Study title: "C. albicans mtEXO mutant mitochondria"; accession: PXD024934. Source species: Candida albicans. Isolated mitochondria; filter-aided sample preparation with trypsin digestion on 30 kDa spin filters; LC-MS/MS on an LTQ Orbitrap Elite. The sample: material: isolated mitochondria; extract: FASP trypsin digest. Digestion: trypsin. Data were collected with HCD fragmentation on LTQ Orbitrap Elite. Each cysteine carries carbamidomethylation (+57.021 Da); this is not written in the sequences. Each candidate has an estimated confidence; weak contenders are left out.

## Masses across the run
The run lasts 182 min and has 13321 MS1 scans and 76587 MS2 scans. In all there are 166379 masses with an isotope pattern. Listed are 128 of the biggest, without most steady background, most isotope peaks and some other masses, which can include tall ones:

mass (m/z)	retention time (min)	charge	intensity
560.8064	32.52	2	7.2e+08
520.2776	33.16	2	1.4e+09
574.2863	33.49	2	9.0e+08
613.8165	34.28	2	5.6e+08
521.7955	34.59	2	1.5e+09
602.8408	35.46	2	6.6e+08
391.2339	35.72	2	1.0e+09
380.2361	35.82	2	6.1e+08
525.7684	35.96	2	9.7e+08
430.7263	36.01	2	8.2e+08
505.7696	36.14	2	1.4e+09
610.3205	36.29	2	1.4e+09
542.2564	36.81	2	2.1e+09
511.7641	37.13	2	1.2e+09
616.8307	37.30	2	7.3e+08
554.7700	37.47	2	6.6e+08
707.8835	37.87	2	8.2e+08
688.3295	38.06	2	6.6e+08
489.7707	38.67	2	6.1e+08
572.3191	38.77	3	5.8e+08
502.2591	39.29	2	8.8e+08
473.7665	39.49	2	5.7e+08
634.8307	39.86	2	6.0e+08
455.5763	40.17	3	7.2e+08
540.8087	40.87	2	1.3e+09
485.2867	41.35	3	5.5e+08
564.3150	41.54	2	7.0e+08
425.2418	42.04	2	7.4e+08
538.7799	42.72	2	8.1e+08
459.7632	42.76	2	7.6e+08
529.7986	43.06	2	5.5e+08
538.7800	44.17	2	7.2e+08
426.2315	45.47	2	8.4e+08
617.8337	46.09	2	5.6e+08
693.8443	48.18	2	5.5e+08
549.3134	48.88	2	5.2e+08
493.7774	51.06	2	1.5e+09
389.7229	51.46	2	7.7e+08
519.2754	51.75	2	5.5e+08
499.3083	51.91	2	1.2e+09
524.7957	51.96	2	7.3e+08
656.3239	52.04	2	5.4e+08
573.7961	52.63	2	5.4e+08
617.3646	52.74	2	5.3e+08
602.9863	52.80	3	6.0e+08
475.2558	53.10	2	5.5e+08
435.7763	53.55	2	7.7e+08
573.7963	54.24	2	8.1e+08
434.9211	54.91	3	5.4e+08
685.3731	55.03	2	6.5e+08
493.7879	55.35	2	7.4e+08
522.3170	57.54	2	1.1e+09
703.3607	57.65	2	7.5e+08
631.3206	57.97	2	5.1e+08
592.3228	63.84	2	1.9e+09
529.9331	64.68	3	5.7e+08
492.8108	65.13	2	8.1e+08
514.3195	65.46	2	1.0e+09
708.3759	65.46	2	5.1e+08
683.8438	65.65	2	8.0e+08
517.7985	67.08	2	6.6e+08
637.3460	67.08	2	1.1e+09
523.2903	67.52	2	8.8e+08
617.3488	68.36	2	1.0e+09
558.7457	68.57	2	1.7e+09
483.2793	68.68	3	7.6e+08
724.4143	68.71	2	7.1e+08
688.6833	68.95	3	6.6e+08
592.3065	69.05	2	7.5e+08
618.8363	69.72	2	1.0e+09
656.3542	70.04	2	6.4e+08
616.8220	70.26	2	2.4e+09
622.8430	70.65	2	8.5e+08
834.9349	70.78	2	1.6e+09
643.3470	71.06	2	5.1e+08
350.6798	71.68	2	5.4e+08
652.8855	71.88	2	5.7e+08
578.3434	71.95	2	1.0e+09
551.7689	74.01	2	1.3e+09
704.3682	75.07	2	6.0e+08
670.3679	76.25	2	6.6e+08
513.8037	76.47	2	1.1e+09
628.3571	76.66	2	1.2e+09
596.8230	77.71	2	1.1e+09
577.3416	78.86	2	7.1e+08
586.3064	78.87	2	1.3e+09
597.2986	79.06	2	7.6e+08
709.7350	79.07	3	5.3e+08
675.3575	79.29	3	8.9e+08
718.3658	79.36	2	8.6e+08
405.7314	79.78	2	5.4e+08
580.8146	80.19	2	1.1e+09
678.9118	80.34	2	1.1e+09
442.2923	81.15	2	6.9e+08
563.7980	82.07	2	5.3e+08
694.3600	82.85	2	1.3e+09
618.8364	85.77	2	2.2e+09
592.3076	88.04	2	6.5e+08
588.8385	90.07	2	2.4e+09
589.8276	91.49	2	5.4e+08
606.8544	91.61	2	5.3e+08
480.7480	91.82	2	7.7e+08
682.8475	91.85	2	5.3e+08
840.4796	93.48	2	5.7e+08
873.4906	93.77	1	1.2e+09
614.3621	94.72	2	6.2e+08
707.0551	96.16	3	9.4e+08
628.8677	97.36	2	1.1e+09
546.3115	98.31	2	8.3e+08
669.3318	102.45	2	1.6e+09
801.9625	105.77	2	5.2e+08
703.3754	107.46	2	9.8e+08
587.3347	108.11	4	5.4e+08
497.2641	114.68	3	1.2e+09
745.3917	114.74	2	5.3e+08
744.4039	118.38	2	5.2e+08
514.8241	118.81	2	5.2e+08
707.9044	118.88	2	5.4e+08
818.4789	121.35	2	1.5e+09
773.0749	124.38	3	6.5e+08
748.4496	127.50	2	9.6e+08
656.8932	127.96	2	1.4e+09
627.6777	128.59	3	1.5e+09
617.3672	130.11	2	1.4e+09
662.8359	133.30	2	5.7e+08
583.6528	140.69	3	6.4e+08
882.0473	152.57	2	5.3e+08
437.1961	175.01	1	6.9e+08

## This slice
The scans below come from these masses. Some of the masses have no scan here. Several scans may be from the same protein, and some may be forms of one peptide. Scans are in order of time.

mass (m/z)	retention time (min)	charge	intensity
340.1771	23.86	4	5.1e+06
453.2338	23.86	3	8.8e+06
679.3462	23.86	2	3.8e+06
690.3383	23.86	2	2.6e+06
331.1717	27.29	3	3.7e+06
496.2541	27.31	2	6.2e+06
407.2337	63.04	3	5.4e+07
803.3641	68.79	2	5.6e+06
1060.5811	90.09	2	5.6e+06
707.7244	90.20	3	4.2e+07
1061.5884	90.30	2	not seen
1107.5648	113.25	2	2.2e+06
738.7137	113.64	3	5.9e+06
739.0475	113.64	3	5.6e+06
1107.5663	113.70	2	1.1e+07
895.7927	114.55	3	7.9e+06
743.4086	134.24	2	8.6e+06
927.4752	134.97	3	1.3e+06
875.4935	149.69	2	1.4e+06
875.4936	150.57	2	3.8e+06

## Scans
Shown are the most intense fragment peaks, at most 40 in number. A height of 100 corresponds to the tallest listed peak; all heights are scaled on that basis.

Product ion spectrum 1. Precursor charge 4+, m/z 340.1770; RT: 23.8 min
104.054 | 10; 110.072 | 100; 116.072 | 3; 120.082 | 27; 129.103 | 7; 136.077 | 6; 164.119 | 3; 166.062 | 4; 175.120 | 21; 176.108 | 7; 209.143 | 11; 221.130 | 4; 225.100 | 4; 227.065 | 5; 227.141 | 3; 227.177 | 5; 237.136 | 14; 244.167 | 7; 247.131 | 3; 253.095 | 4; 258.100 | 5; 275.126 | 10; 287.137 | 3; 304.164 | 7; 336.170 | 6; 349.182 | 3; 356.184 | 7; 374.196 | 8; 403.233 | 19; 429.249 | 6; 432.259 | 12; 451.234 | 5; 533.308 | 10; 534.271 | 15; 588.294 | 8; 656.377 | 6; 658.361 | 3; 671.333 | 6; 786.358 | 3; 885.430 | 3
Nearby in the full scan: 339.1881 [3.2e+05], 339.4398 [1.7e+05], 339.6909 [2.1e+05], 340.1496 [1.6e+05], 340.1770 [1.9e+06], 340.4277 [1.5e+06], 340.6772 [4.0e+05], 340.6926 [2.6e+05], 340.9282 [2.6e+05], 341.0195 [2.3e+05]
Best hit: VHHVVDHMVER
Confidence in the match: firm, 99%
Protein: D-lactate dehydrogenase (cytochrome) (DLD1, A0A1D8PGR9)
What each peak is:
- 175.120: y1
- 304.164: y2
- 403.233: y3
- 534.271: y4
- 671.333: y5
- 336.170: y5(2+)
- 786.358: y6
- 885.430: y7
- 237.136: b2
- 374.196: b3
- 287.137: y2-NH3
- 356.184: b3-H2O
- 209.143: a2
- 225.100: DH-CO internal
- 247.131: HH-CO internal
- 253.095: DH internal
- 275.126: HH internal
- 451.234: HVVD internal
- 104.054: Imm-M
- 110.072: Imm-H

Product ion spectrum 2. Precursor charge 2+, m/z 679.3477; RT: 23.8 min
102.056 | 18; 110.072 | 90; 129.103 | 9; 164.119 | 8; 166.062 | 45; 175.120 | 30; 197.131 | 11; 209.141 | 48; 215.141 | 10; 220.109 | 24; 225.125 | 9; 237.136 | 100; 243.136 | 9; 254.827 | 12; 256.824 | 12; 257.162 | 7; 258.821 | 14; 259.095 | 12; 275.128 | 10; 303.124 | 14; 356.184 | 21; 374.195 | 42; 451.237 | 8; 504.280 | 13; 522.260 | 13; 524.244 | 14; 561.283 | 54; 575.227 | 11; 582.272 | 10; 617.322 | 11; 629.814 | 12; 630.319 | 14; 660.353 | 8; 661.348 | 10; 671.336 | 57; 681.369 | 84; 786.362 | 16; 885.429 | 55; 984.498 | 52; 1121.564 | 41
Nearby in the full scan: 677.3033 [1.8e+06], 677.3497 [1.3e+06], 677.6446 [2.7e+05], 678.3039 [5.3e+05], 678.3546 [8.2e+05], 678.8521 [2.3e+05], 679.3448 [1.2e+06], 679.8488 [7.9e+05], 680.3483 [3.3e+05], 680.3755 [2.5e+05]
Same neutral mass as scan 1, at another charge and at about the same time. The peaks in common include scan 1's b2, b3, y1, y5, y6 and y7.
Best hit: VHHVVDHMVER
Confidence in the match: firm, 99%
Protein: D-lactate dehydrogenase (cytochrome) (DLD1, A0A1D8PGR9)
What each peak is:
- 175.120: y1
- 671.336: y5
- 786.362: y6
- 885.429: y7
- 984.498: y8
- 1121.564: y9
- 561.283: y9(2+)
- 629.814: y10(2+)
- 237.136: b2
- 374.195: b3
- 356.184: b3-H2O
- 209.141: a2
- 275.128: HH internal
- 102.056: Imm-E
- 110.072: Imm-H
- 630.319: y10(2+)+i

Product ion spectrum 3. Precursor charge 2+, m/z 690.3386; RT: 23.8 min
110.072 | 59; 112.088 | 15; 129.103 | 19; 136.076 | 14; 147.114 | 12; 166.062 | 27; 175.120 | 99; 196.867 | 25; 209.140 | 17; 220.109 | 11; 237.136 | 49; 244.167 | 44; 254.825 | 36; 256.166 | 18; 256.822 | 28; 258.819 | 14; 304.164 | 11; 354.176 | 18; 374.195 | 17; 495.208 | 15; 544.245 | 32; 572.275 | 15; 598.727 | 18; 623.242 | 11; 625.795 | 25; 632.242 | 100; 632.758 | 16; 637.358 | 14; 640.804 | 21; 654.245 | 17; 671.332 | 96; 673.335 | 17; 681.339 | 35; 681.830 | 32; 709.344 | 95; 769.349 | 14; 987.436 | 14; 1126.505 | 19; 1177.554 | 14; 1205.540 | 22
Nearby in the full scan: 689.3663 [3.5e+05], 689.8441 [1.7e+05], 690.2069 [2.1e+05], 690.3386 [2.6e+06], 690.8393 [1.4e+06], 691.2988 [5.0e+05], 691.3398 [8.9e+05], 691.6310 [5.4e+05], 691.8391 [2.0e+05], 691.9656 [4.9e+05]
Relative to scan 2, the neutral mass is about 21.98 Da heavier. The peaks in common include that scan's b2, b3, y1 and y5. Moved by the same mass, divided by the ion's charge: that scan's y9(2+) to 572.275, y10(2+) to 640.804.
Best hit: VHHVVDHMVER + a sodium ion in place of a proton (+21.982 Da) (site open)
Confidence in the match: good, 90%
Protein: D-lactate dehydrogenase (cytochrome) (DLD1, A0A1D8PGR9)
What each peak is:
- 175.120: y1
- 304.164: y2
- 671.332: y5
- 572.275: y9(2+)
- 640.804: y10(2+)
- 237.136: b2
- 374.195: b3
- 709.344: b6
- 1126.505: y9-NH3
- 209.140: a2
- 681.339: parent-H2O(2+)
- 681.830: parent-NH3(2+)
- 110.072: Imm-H
- 112.088: Imm-R-NH3

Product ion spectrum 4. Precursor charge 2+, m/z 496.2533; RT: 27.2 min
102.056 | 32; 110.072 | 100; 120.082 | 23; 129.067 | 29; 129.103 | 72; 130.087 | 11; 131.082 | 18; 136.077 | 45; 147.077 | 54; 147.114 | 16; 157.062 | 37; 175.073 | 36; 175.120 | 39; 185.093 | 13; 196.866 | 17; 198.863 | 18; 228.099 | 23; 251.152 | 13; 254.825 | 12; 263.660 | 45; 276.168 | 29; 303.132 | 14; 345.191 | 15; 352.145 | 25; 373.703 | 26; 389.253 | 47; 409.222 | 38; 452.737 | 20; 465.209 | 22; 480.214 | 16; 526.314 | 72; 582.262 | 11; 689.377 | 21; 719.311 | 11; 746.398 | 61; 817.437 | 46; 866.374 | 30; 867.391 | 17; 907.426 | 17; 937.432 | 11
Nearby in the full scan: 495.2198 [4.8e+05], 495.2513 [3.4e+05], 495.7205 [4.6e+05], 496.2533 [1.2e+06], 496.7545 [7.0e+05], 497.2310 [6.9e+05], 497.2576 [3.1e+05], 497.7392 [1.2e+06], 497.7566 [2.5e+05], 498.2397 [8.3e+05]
Best hit: SSAGYHLTR
Confidence in the match: firm, 99%
Protein: D-lactate dehydrogenase (cytochrome) (DLD1, A0A1D8PGR9)
What each peak is:
- 175.120: y1
- 276.168: y2
- 389.253: y3
- 526.314: y4
- 263.660: y4(2+)
- 689.377: y5
- 345.191: y5(2+)
- 746.398: y6
- 373.703: y6(2+)
- 817.437: y7
- 409.222: y7(2+)
- 452.737: y8(2+)
- 175.073: b2
- 303.132: b4
- 157.062: b2-H2O
- 228.099: b3-H2O
- 147.077: a2
- 129.067: AG internal
- 251.152: HL internal
- 110.072: Imm-H
- 136.077: Imm-Y

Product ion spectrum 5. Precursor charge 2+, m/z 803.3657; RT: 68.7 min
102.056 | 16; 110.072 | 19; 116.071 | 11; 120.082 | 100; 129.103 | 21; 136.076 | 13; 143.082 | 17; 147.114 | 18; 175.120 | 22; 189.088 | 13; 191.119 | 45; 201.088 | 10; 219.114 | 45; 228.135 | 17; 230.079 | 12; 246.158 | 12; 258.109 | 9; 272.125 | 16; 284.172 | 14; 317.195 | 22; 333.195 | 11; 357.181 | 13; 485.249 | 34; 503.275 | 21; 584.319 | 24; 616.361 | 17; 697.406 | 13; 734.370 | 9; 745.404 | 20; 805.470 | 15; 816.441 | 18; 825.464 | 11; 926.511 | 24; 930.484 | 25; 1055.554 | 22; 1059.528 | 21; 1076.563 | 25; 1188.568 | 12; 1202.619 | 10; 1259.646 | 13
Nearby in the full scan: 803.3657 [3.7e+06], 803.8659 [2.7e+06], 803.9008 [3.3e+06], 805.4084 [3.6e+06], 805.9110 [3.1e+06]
Best hit: STNDEENAELWAAR
Confidence in the match: firm, 99%
Protein: D-lactate dehydrogenase (cytochrome) (DLD1, A0A1D8PGR9)
What each peak is:
- 175.120: y1
- 246.158: y2
- 317.195: y3
- 503.275: y4
- 616.361: y5
- 745.404: y6
- 816.441: y7
- 930.484: y8
- 1059.528: y9
- 1188.568: y10
- 189.088: b2
- 102.056: Imm-E
Probable co-eluting peptide: FAEGFETQIVSNHK, charge 2, m/z 803.90; its peaks: y1 147.114, b2 219.114, y2 284.172, y4 485.249, y5 584.319, y6 697.406, y7 825.464, y8 926.511, y9 1055.554, y10 1202.619, y11 1259.646

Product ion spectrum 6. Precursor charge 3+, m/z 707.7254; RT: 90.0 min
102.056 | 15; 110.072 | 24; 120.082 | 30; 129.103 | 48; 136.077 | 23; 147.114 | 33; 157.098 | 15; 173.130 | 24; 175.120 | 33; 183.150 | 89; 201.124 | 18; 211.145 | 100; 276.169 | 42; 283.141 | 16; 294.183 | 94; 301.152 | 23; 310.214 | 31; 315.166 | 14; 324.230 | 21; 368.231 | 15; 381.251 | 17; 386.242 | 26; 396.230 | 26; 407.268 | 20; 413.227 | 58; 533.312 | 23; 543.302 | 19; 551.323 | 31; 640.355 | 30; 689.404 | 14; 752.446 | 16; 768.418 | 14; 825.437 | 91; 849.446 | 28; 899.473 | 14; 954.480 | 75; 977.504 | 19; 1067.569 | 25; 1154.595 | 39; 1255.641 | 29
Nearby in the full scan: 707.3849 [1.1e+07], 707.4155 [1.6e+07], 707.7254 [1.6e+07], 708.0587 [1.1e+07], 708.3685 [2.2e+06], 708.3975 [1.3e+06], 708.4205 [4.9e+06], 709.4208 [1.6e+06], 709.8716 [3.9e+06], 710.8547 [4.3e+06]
Best hit: IPIVANSGLTSLEGQNIHTR via the M+1 peak
Confidence in the match: good, 95%
Protein: D-lactate dehydrogenase (cytochrome) (DLD1, A0A1D8PGR9)
What each peak is:
- 175.120: y1
- 276.169: y2
- 413.227: y3
- 640.355: y5
- 768.418: y6
- 825.437: y7
- 954.480: y8
- 1067.569: y9
- 1154.595: y10
- 1255.641: y11
- 211.145: b2
- 324.230: b3
- 183.150: a2
- 173.130: SL-CO internal
- 201.124: SL internal
- 310.214: PIV internal
- 381.251: PIVA internal
- 102.056: Imm-E
- 110.072: Imm-H

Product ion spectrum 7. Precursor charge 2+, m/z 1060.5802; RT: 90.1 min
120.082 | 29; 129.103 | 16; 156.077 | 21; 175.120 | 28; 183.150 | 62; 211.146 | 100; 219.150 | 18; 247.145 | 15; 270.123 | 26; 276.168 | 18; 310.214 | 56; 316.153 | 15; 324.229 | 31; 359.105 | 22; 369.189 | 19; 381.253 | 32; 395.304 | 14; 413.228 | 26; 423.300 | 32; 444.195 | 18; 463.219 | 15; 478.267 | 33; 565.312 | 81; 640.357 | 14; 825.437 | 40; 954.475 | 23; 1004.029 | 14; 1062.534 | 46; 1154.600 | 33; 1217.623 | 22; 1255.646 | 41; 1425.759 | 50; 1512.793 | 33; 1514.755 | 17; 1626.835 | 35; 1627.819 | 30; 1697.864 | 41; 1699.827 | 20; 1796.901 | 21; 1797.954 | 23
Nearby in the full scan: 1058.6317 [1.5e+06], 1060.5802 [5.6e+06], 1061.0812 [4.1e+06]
Best hit: IPIVANSGLTSLEGQNIHTR
Confidence in the match: firm, 98%
Protein: D-lactate dehydrogenase (cytochrome) (DLD1, A0A1D8PGR9)
What each peak is:
- 175.120: y1
- 276.168: y2
- 413.228: y3
- 640.357: y5
- 825.437: y7
- 954.475: y8
- 1154.600: y10
- 1255.646: y11
- 1425.759: y13
- 1512.793: y14
- 1626.835: y15
- 1697.864: y16
- 1004.029: y19(2+)
- 211.146: b2
- 324.229: b3
- 423.300: b4
- 183.150: a2
- 395.304: a4
- 310.214: PIV internal
- 381.253: PIVA internal

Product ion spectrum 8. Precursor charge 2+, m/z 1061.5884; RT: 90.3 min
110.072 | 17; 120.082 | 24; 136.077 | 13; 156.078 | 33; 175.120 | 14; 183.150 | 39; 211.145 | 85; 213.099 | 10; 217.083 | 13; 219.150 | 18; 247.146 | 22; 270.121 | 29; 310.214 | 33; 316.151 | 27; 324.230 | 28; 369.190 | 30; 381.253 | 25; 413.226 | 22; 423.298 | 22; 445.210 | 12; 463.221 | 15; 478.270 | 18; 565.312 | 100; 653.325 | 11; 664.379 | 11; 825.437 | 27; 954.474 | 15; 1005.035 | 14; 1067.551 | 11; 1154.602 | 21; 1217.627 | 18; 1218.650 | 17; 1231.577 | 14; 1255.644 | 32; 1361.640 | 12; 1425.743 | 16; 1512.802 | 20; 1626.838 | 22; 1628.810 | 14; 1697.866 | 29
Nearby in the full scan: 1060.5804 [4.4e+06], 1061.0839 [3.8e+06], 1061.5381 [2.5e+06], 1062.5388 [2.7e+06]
Best hit: IPIVANSGLTSLEGQNIHTR via the M+2 peak
Confidence in the match: good, 95%
Protein: D-lactate dehydrogenase (cytochrome) (DLD1, A0A1D8PGR9)
What each peak is:
- 175.120: y1
- 413.226: y3
- 825.437: y7
- 954.474: y8
- 1067.551: y9
- 1154.602: y10
- 1255.644: y11
- 1425.743: y13
- 1512.802: y14
- 1626.838: y15
- 1697.866: y16
- 211.145: b2
- 324.230: b3
- 423.298: b4
- 183.150: a2
- 310.214: PIV internal
- 381.253: PIVA internal
- 110.072: Imm-H

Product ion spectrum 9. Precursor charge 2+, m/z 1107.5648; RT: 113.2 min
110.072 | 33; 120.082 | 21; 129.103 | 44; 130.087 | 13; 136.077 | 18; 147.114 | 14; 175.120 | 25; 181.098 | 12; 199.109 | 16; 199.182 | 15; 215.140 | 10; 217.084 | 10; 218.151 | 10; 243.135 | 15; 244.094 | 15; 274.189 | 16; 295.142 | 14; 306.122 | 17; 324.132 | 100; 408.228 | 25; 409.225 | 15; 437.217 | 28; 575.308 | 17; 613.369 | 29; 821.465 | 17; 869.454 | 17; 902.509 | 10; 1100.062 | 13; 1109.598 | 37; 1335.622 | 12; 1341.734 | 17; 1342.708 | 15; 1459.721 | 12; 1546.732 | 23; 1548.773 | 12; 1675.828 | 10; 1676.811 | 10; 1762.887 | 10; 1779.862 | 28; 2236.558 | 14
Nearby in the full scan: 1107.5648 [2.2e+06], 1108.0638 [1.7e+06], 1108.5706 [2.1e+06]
Best hit: LGGPTLESTEEQANLVDEIAK
Confidence in the match: good, 90%
Protein: D-lactate dehydrogenase (cytochrome) (DLD1, A0A1D8PGR9)
What each peak is:
- 147.114: y1
- 218.151: y2
- 575.308: y5
- 1459.721: y13
- 1546.732: y14
- 1675.828: y15
- 129.103: y1-H2O
- 130.087: y1-NH3
- 408.228: b5-H2O

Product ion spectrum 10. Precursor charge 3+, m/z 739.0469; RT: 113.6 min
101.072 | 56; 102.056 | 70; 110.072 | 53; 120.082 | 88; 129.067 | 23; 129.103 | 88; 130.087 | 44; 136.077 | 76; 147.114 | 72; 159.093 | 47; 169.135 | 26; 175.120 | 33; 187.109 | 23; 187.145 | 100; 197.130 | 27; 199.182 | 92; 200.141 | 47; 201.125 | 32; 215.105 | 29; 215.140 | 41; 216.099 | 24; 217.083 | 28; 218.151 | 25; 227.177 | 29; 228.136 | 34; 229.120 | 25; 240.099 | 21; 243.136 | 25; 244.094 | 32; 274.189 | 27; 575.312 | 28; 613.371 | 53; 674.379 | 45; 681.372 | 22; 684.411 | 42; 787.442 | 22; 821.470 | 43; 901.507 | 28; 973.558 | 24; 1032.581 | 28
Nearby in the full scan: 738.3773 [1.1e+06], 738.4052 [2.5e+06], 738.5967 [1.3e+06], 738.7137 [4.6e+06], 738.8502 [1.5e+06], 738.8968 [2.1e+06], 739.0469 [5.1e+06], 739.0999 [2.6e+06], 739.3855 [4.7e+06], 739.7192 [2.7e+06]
Best hit: LGGPTLESTEEQANLVDEIAK via the M+1 peak
Confidence in the match: good, 90%
Protein: D-lactate dehydrogenase (cytochrome) (DLD1, A0A1D8PGR9)
What each peak is:
- 147.114: y1
- 218.151: y2
- 575.312: y5
- 674.379: y6
- 901.507: y8
- 228.136: b3
- 129.103: y1-H2O
- 130.087: y1-NH3
- 201.125: y2-NH3
- 200.141: a3
- 101.072: Imm-Q
- 102.056: Imm-E

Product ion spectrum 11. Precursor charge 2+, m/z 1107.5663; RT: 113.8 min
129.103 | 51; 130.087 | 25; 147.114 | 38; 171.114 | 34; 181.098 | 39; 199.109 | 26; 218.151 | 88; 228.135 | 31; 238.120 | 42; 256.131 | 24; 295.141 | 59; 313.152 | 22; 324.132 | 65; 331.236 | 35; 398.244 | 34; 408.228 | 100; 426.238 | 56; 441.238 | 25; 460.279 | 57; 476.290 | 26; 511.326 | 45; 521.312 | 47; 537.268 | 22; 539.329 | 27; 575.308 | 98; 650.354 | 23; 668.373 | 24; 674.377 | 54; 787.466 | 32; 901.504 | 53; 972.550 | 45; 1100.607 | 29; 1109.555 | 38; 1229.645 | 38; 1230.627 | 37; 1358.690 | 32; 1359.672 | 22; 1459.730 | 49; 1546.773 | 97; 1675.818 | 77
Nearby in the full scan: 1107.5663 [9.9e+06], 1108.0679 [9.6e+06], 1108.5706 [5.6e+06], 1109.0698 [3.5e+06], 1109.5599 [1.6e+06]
The same precursor as scan 9. Shared peaks include that scan's y1, y2, y5, y13 and y15.
Best hit: LGGPTLESTEEQANLVDEIAK
Confidence in the match: firm, 99%
Protein: D-lactate dehydrogenase (cytochrome) (DLD1, A0A1D8PGR9)
What each peak is:
- 147.114: y1
- 218.151: y2
- 331.236: y3
- 460.279: y4
- 575.308: y5
- 674.377: y6
- 787.466: y7
- 901.504: y8
- 972.550: y9
- 1100.607: y10
- 1229.645: y11
- 1358.690: y12
- 1459.730: y13
- 1546.773: y14
- 1675.818: y15
- 171.114: b2
- 228.135: b3
- 426.238: b5
- 539.329: b6
- 668.373: b7
- 129.103: y1-H2O
- 130.087: y1-NH3
- 408.228: b5-H2O
- 521.312: b6-H2O
- 650.354: b7-H2O
- 398.244: a5
- 511.326: a6
- 181.098: PT-H2O internal
- 199.109: PT internal
- 238.120: GPT-H2O internal
- 256.131: GPT internal
- 313.152: GGPT internal
- 441.238: PTLE internal

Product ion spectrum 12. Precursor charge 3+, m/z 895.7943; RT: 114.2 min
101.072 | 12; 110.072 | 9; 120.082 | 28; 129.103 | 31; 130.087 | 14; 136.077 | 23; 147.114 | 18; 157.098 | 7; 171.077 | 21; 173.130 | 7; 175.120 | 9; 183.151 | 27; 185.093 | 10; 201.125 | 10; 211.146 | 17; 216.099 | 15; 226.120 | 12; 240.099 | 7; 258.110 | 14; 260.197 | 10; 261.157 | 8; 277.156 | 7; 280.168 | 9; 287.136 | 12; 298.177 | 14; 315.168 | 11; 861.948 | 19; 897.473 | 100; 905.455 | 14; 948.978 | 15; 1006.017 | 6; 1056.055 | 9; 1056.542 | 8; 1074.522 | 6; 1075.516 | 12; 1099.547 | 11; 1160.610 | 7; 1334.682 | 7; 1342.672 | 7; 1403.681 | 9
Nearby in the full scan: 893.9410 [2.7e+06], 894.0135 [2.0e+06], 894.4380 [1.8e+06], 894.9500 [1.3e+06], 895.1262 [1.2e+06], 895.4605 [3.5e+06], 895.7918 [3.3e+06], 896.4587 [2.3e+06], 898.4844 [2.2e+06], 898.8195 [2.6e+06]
Best hit: STSPLSTLSSPQYANEKDFEAGLLK via the M+2 peak
Confidence in the match: good, 90%
Protein: D-lactate dehydrogenase (cytochrome) (DLD1, A0A1D8PGR9)
What each peak is:
- 147.114: y1
- 260.197: y2
- 1334.682: y12
- 861.948: y15(2+)
- 905.455: y16(2+)
- 948.978: y17(2+)
- 1056.055: y19(2+)
- 1099.547: y20(2+)
- 129.103: y1-H2O
- 130.087: y1-NH3
- 171.077: b2-H2O
- 258.110: b3-H2O
- 1403.681: b14-NH3
- 280.168: SPL-H2O internal
- 298.177: SPL internal
- 101.072: Imm-Q
- 120.082: Imm-F
- 136.077: Imm-Y

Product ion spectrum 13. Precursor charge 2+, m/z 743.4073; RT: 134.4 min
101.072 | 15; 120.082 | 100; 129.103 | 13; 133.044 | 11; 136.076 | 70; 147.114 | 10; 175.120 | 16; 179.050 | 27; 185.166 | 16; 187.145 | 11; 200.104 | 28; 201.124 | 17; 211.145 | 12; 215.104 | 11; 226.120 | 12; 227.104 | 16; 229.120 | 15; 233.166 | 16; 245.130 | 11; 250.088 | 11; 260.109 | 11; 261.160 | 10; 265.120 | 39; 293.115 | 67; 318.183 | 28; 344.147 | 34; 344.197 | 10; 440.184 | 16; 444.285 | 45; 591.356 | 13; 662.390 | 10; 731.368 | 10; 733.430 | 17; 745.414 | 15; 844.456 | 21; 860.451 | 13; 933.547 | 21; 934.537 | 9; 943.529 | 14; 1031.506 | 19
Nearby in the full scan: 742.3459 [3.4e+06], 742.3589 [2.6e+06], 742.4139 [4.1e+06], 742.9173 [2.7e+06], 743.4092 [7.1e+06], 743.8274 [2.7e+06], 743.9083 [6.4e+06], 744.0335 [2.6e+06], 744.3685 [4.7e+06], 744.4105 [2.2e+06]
Best hit: YEFITVAAFPSIK
Confidence in the match: firm, 99%
Protein: D-lactate dehydrogenase (cytochrome) (DLD1, A0A1D8PGR9)
What each peak is:
- 147.114: y1
- 444.285: y4
- 591.356: y5
- 662.390: y6
- 733.430: y7
- 933.547: y9
- 293.115: b2
- 440.184: b3
- 129.103: y1-H2O
- 265.120: a2
- 201.124: TV internal
- 233.166: FI-CO internal
- 245.130: FP internal
- 261.160: FI internal
- 120.082: Imm-F
- 136.076: Imm-Y

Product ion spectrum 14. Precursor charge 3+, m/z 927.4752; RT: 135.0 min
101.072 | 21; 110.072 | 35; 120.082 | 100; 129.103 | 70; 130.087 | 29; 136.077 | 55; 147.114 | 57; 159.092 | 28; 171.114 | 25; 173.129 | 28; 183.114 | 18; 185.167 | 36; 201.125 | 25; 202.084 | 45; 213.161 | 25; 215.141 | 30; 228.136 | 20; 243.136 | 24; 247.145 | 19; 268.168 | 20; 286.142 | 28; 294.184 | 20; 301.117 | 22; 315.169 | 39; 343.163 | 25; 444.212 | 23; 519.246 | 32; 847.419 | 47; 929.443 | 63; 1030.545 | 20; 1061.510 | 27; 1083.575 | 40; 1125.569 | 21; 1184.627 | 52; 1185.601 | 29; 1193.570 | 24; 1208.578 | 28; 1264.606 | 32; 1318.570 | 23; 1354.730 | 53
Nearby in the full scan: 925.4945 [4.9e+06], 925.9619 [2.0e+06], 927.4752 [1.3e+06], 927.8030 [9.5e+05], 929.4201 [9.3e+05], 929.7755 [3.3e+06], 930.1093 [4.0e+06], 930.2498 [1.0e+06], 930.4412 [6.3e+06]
Best hit: NLKFGPDPGIGANIGGMVGTSASGTNAFK via the M+2 peak
Confidence in the match: speculative, 25%
Protein: D-lactate dehydrogenase (cytochrome) (DLD1, A0A1D8PGR9), if the peptide is right
What each peak is:
- 147.114: y1
- 294.184: y2
- 183.114: y3(2+)
- 1061.510: y23(2+)
- 228.136: b2
- 129.103: y1-H2O
- 130.087: y1-NH3
- 120.082: Imm-F

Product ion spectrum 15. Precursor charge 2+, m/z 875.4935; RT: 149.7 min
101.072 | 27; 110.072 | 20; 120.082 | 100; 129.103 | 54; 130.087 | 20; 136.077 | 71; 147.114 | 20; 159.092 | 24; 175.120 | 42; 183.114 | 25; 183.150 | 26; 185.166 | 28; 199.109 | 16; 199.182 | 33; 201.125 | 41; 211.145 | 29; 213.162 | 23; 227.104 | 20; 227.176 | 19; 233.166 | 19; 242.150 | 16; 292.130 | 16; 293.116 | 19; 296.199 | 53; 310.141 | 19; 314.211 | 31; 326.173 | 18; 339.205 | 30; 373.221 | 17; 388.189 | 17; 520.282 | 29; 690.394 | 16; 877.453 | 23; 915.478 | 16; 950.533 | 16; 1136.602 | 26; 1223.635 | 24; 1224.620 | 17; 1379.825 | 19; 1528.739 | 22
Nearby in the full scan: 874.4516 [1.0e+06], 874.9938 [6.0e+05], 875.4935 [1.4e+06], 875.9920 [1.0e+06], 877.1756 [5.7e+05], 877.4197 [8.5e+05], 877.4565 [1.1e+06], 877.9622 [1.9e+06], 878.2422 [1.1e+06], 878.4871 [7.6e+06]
Best hit: LSLVISEINDYLIEK via the M+1 peak
Confidence in the match: good, 90%
Protein: D-lactate dehydrogenase (cytochrome) (DLD1, A0A1D8PGR9)
What each peak is:
- 147.114: y1
- 1136.602: y9
- 1223.635: y10
- 201.125: b2
- 314.211: b3
- 129.103: y1-H2O
- 130.087: y1-NH3
- 877.453: y7-NH3
- 183.114: b2-H2O
- 296.199: b3-H2O
- 136.077: Imm-Y

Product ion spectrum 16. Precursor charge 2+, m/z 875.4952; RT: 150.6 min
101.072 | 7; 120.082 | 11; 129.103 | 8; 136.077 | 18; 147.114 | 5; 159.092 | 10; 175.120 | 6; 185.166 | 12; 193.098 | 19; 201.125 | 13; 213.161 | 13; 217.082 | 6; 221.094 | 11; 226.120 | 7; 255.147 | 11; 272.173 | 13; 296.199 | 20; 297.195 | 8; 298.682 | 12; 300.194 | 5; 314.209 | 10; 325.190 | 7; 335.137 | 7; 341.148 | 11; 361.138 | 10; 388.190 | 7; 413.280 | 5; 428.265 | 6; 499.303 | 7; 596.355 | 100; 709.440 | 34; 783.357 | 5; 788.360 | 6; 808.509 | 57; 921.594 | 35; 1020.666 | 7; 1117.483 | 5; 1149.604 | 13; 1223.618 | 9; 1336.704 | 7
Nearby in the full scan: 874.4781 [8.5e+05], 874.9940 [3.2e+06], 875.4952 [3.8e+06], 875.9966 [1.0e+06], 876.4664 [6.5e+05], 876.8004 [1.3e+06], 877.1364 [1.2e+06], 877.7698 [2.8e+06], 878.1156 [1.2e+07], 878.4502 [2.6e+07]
Best hit: LSLVISEINDYLIEK via the M+1 peak
Confidence in the match: good, 90%
Protein: D-lactate dehydrogenase (cytochrome) (DLD1, A0A1D8PGR9)
What each peak is:
- 147.114: y1
- 1223.618: y10
- 1336.704: y11
- 201.125: b2
- 314.209: b3
- 413.280: b4
- 129.103: y1-H2O
- 296.199: b3-H2O
- 136.077: Imm-Y

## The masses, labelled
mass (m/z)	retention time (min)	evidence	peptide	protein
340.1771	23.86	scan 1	VHHVVDHMVER	DLD1
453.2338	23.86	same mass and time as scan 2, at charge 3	VHHVVDHMVER	DLD1
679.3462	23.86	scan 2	VHHVVDHMVER	DLD1
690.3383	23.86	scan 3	VHHVVDHMVER + a sodium ion in place of a proton (+21.982 Da) (site open)	DLD1
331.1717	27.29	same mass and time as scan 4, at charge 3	SSAGYHLTR	DLD1
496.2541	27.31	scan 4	SSAGYHLTR	DLD1
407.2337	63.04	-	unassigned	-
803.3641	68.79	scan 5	STNDEENAELWAAR	DLD1
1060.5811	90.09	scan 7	IPIVANSGLTSLEGQNIHTR	DLD1
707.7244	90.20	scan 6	IPIVANSGLTSLEGQNIHTR via the M+1 peak	DLD1
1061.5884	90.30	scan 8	IPIVANSGLTSLEGQNIHTR via the M+2 peak	DLD1
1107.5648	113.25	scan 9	LGGPTLESTEEQANLVDEIAK	DLD1
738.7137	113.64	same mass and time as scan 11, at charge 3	LGGPTLESTEEQANLVDEIAK	DLD1
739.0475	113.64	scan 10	LGGPTLESTEEQANLVDEIAK via the M+1 peak	DLD1
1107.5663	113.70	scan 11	LGGPTLESTEEQANLVDEIAK	DLD1
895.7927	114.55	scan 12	STSPLSTLSSPQYANEKDFEAGLLK via the M+2 peak	DLD1
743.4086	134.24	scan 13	YEFITVAAFPSIK	DLD1
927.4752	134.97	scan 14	NLKFGPDPGIGANIGGMVGTSASGTNAFK via the M+2 peak (only a guess)	DLD1, if the peptide is right
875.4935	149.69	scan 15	LSLVISEINDYLIEK via the M+1 peak	DLD1
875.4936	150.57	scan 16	LSLVISEINDYLIEK via the M+1 peak	DLD1

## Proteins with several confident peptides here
- Scans 1, 2, 3, 4, 5, 6, 7, 8, 9, 10, 11, 12, 13, 15 and 16: 8 peptides of D-lactate dehydrogenase (cytochrome) (DLD1, A0A1D8PGR9). These scans cover residues 65-89, 151-170, 276-284, 309-321, 371-391, 401-414, 449-463 and 494-504 of its 584 residues. Scan 14 may belong here too.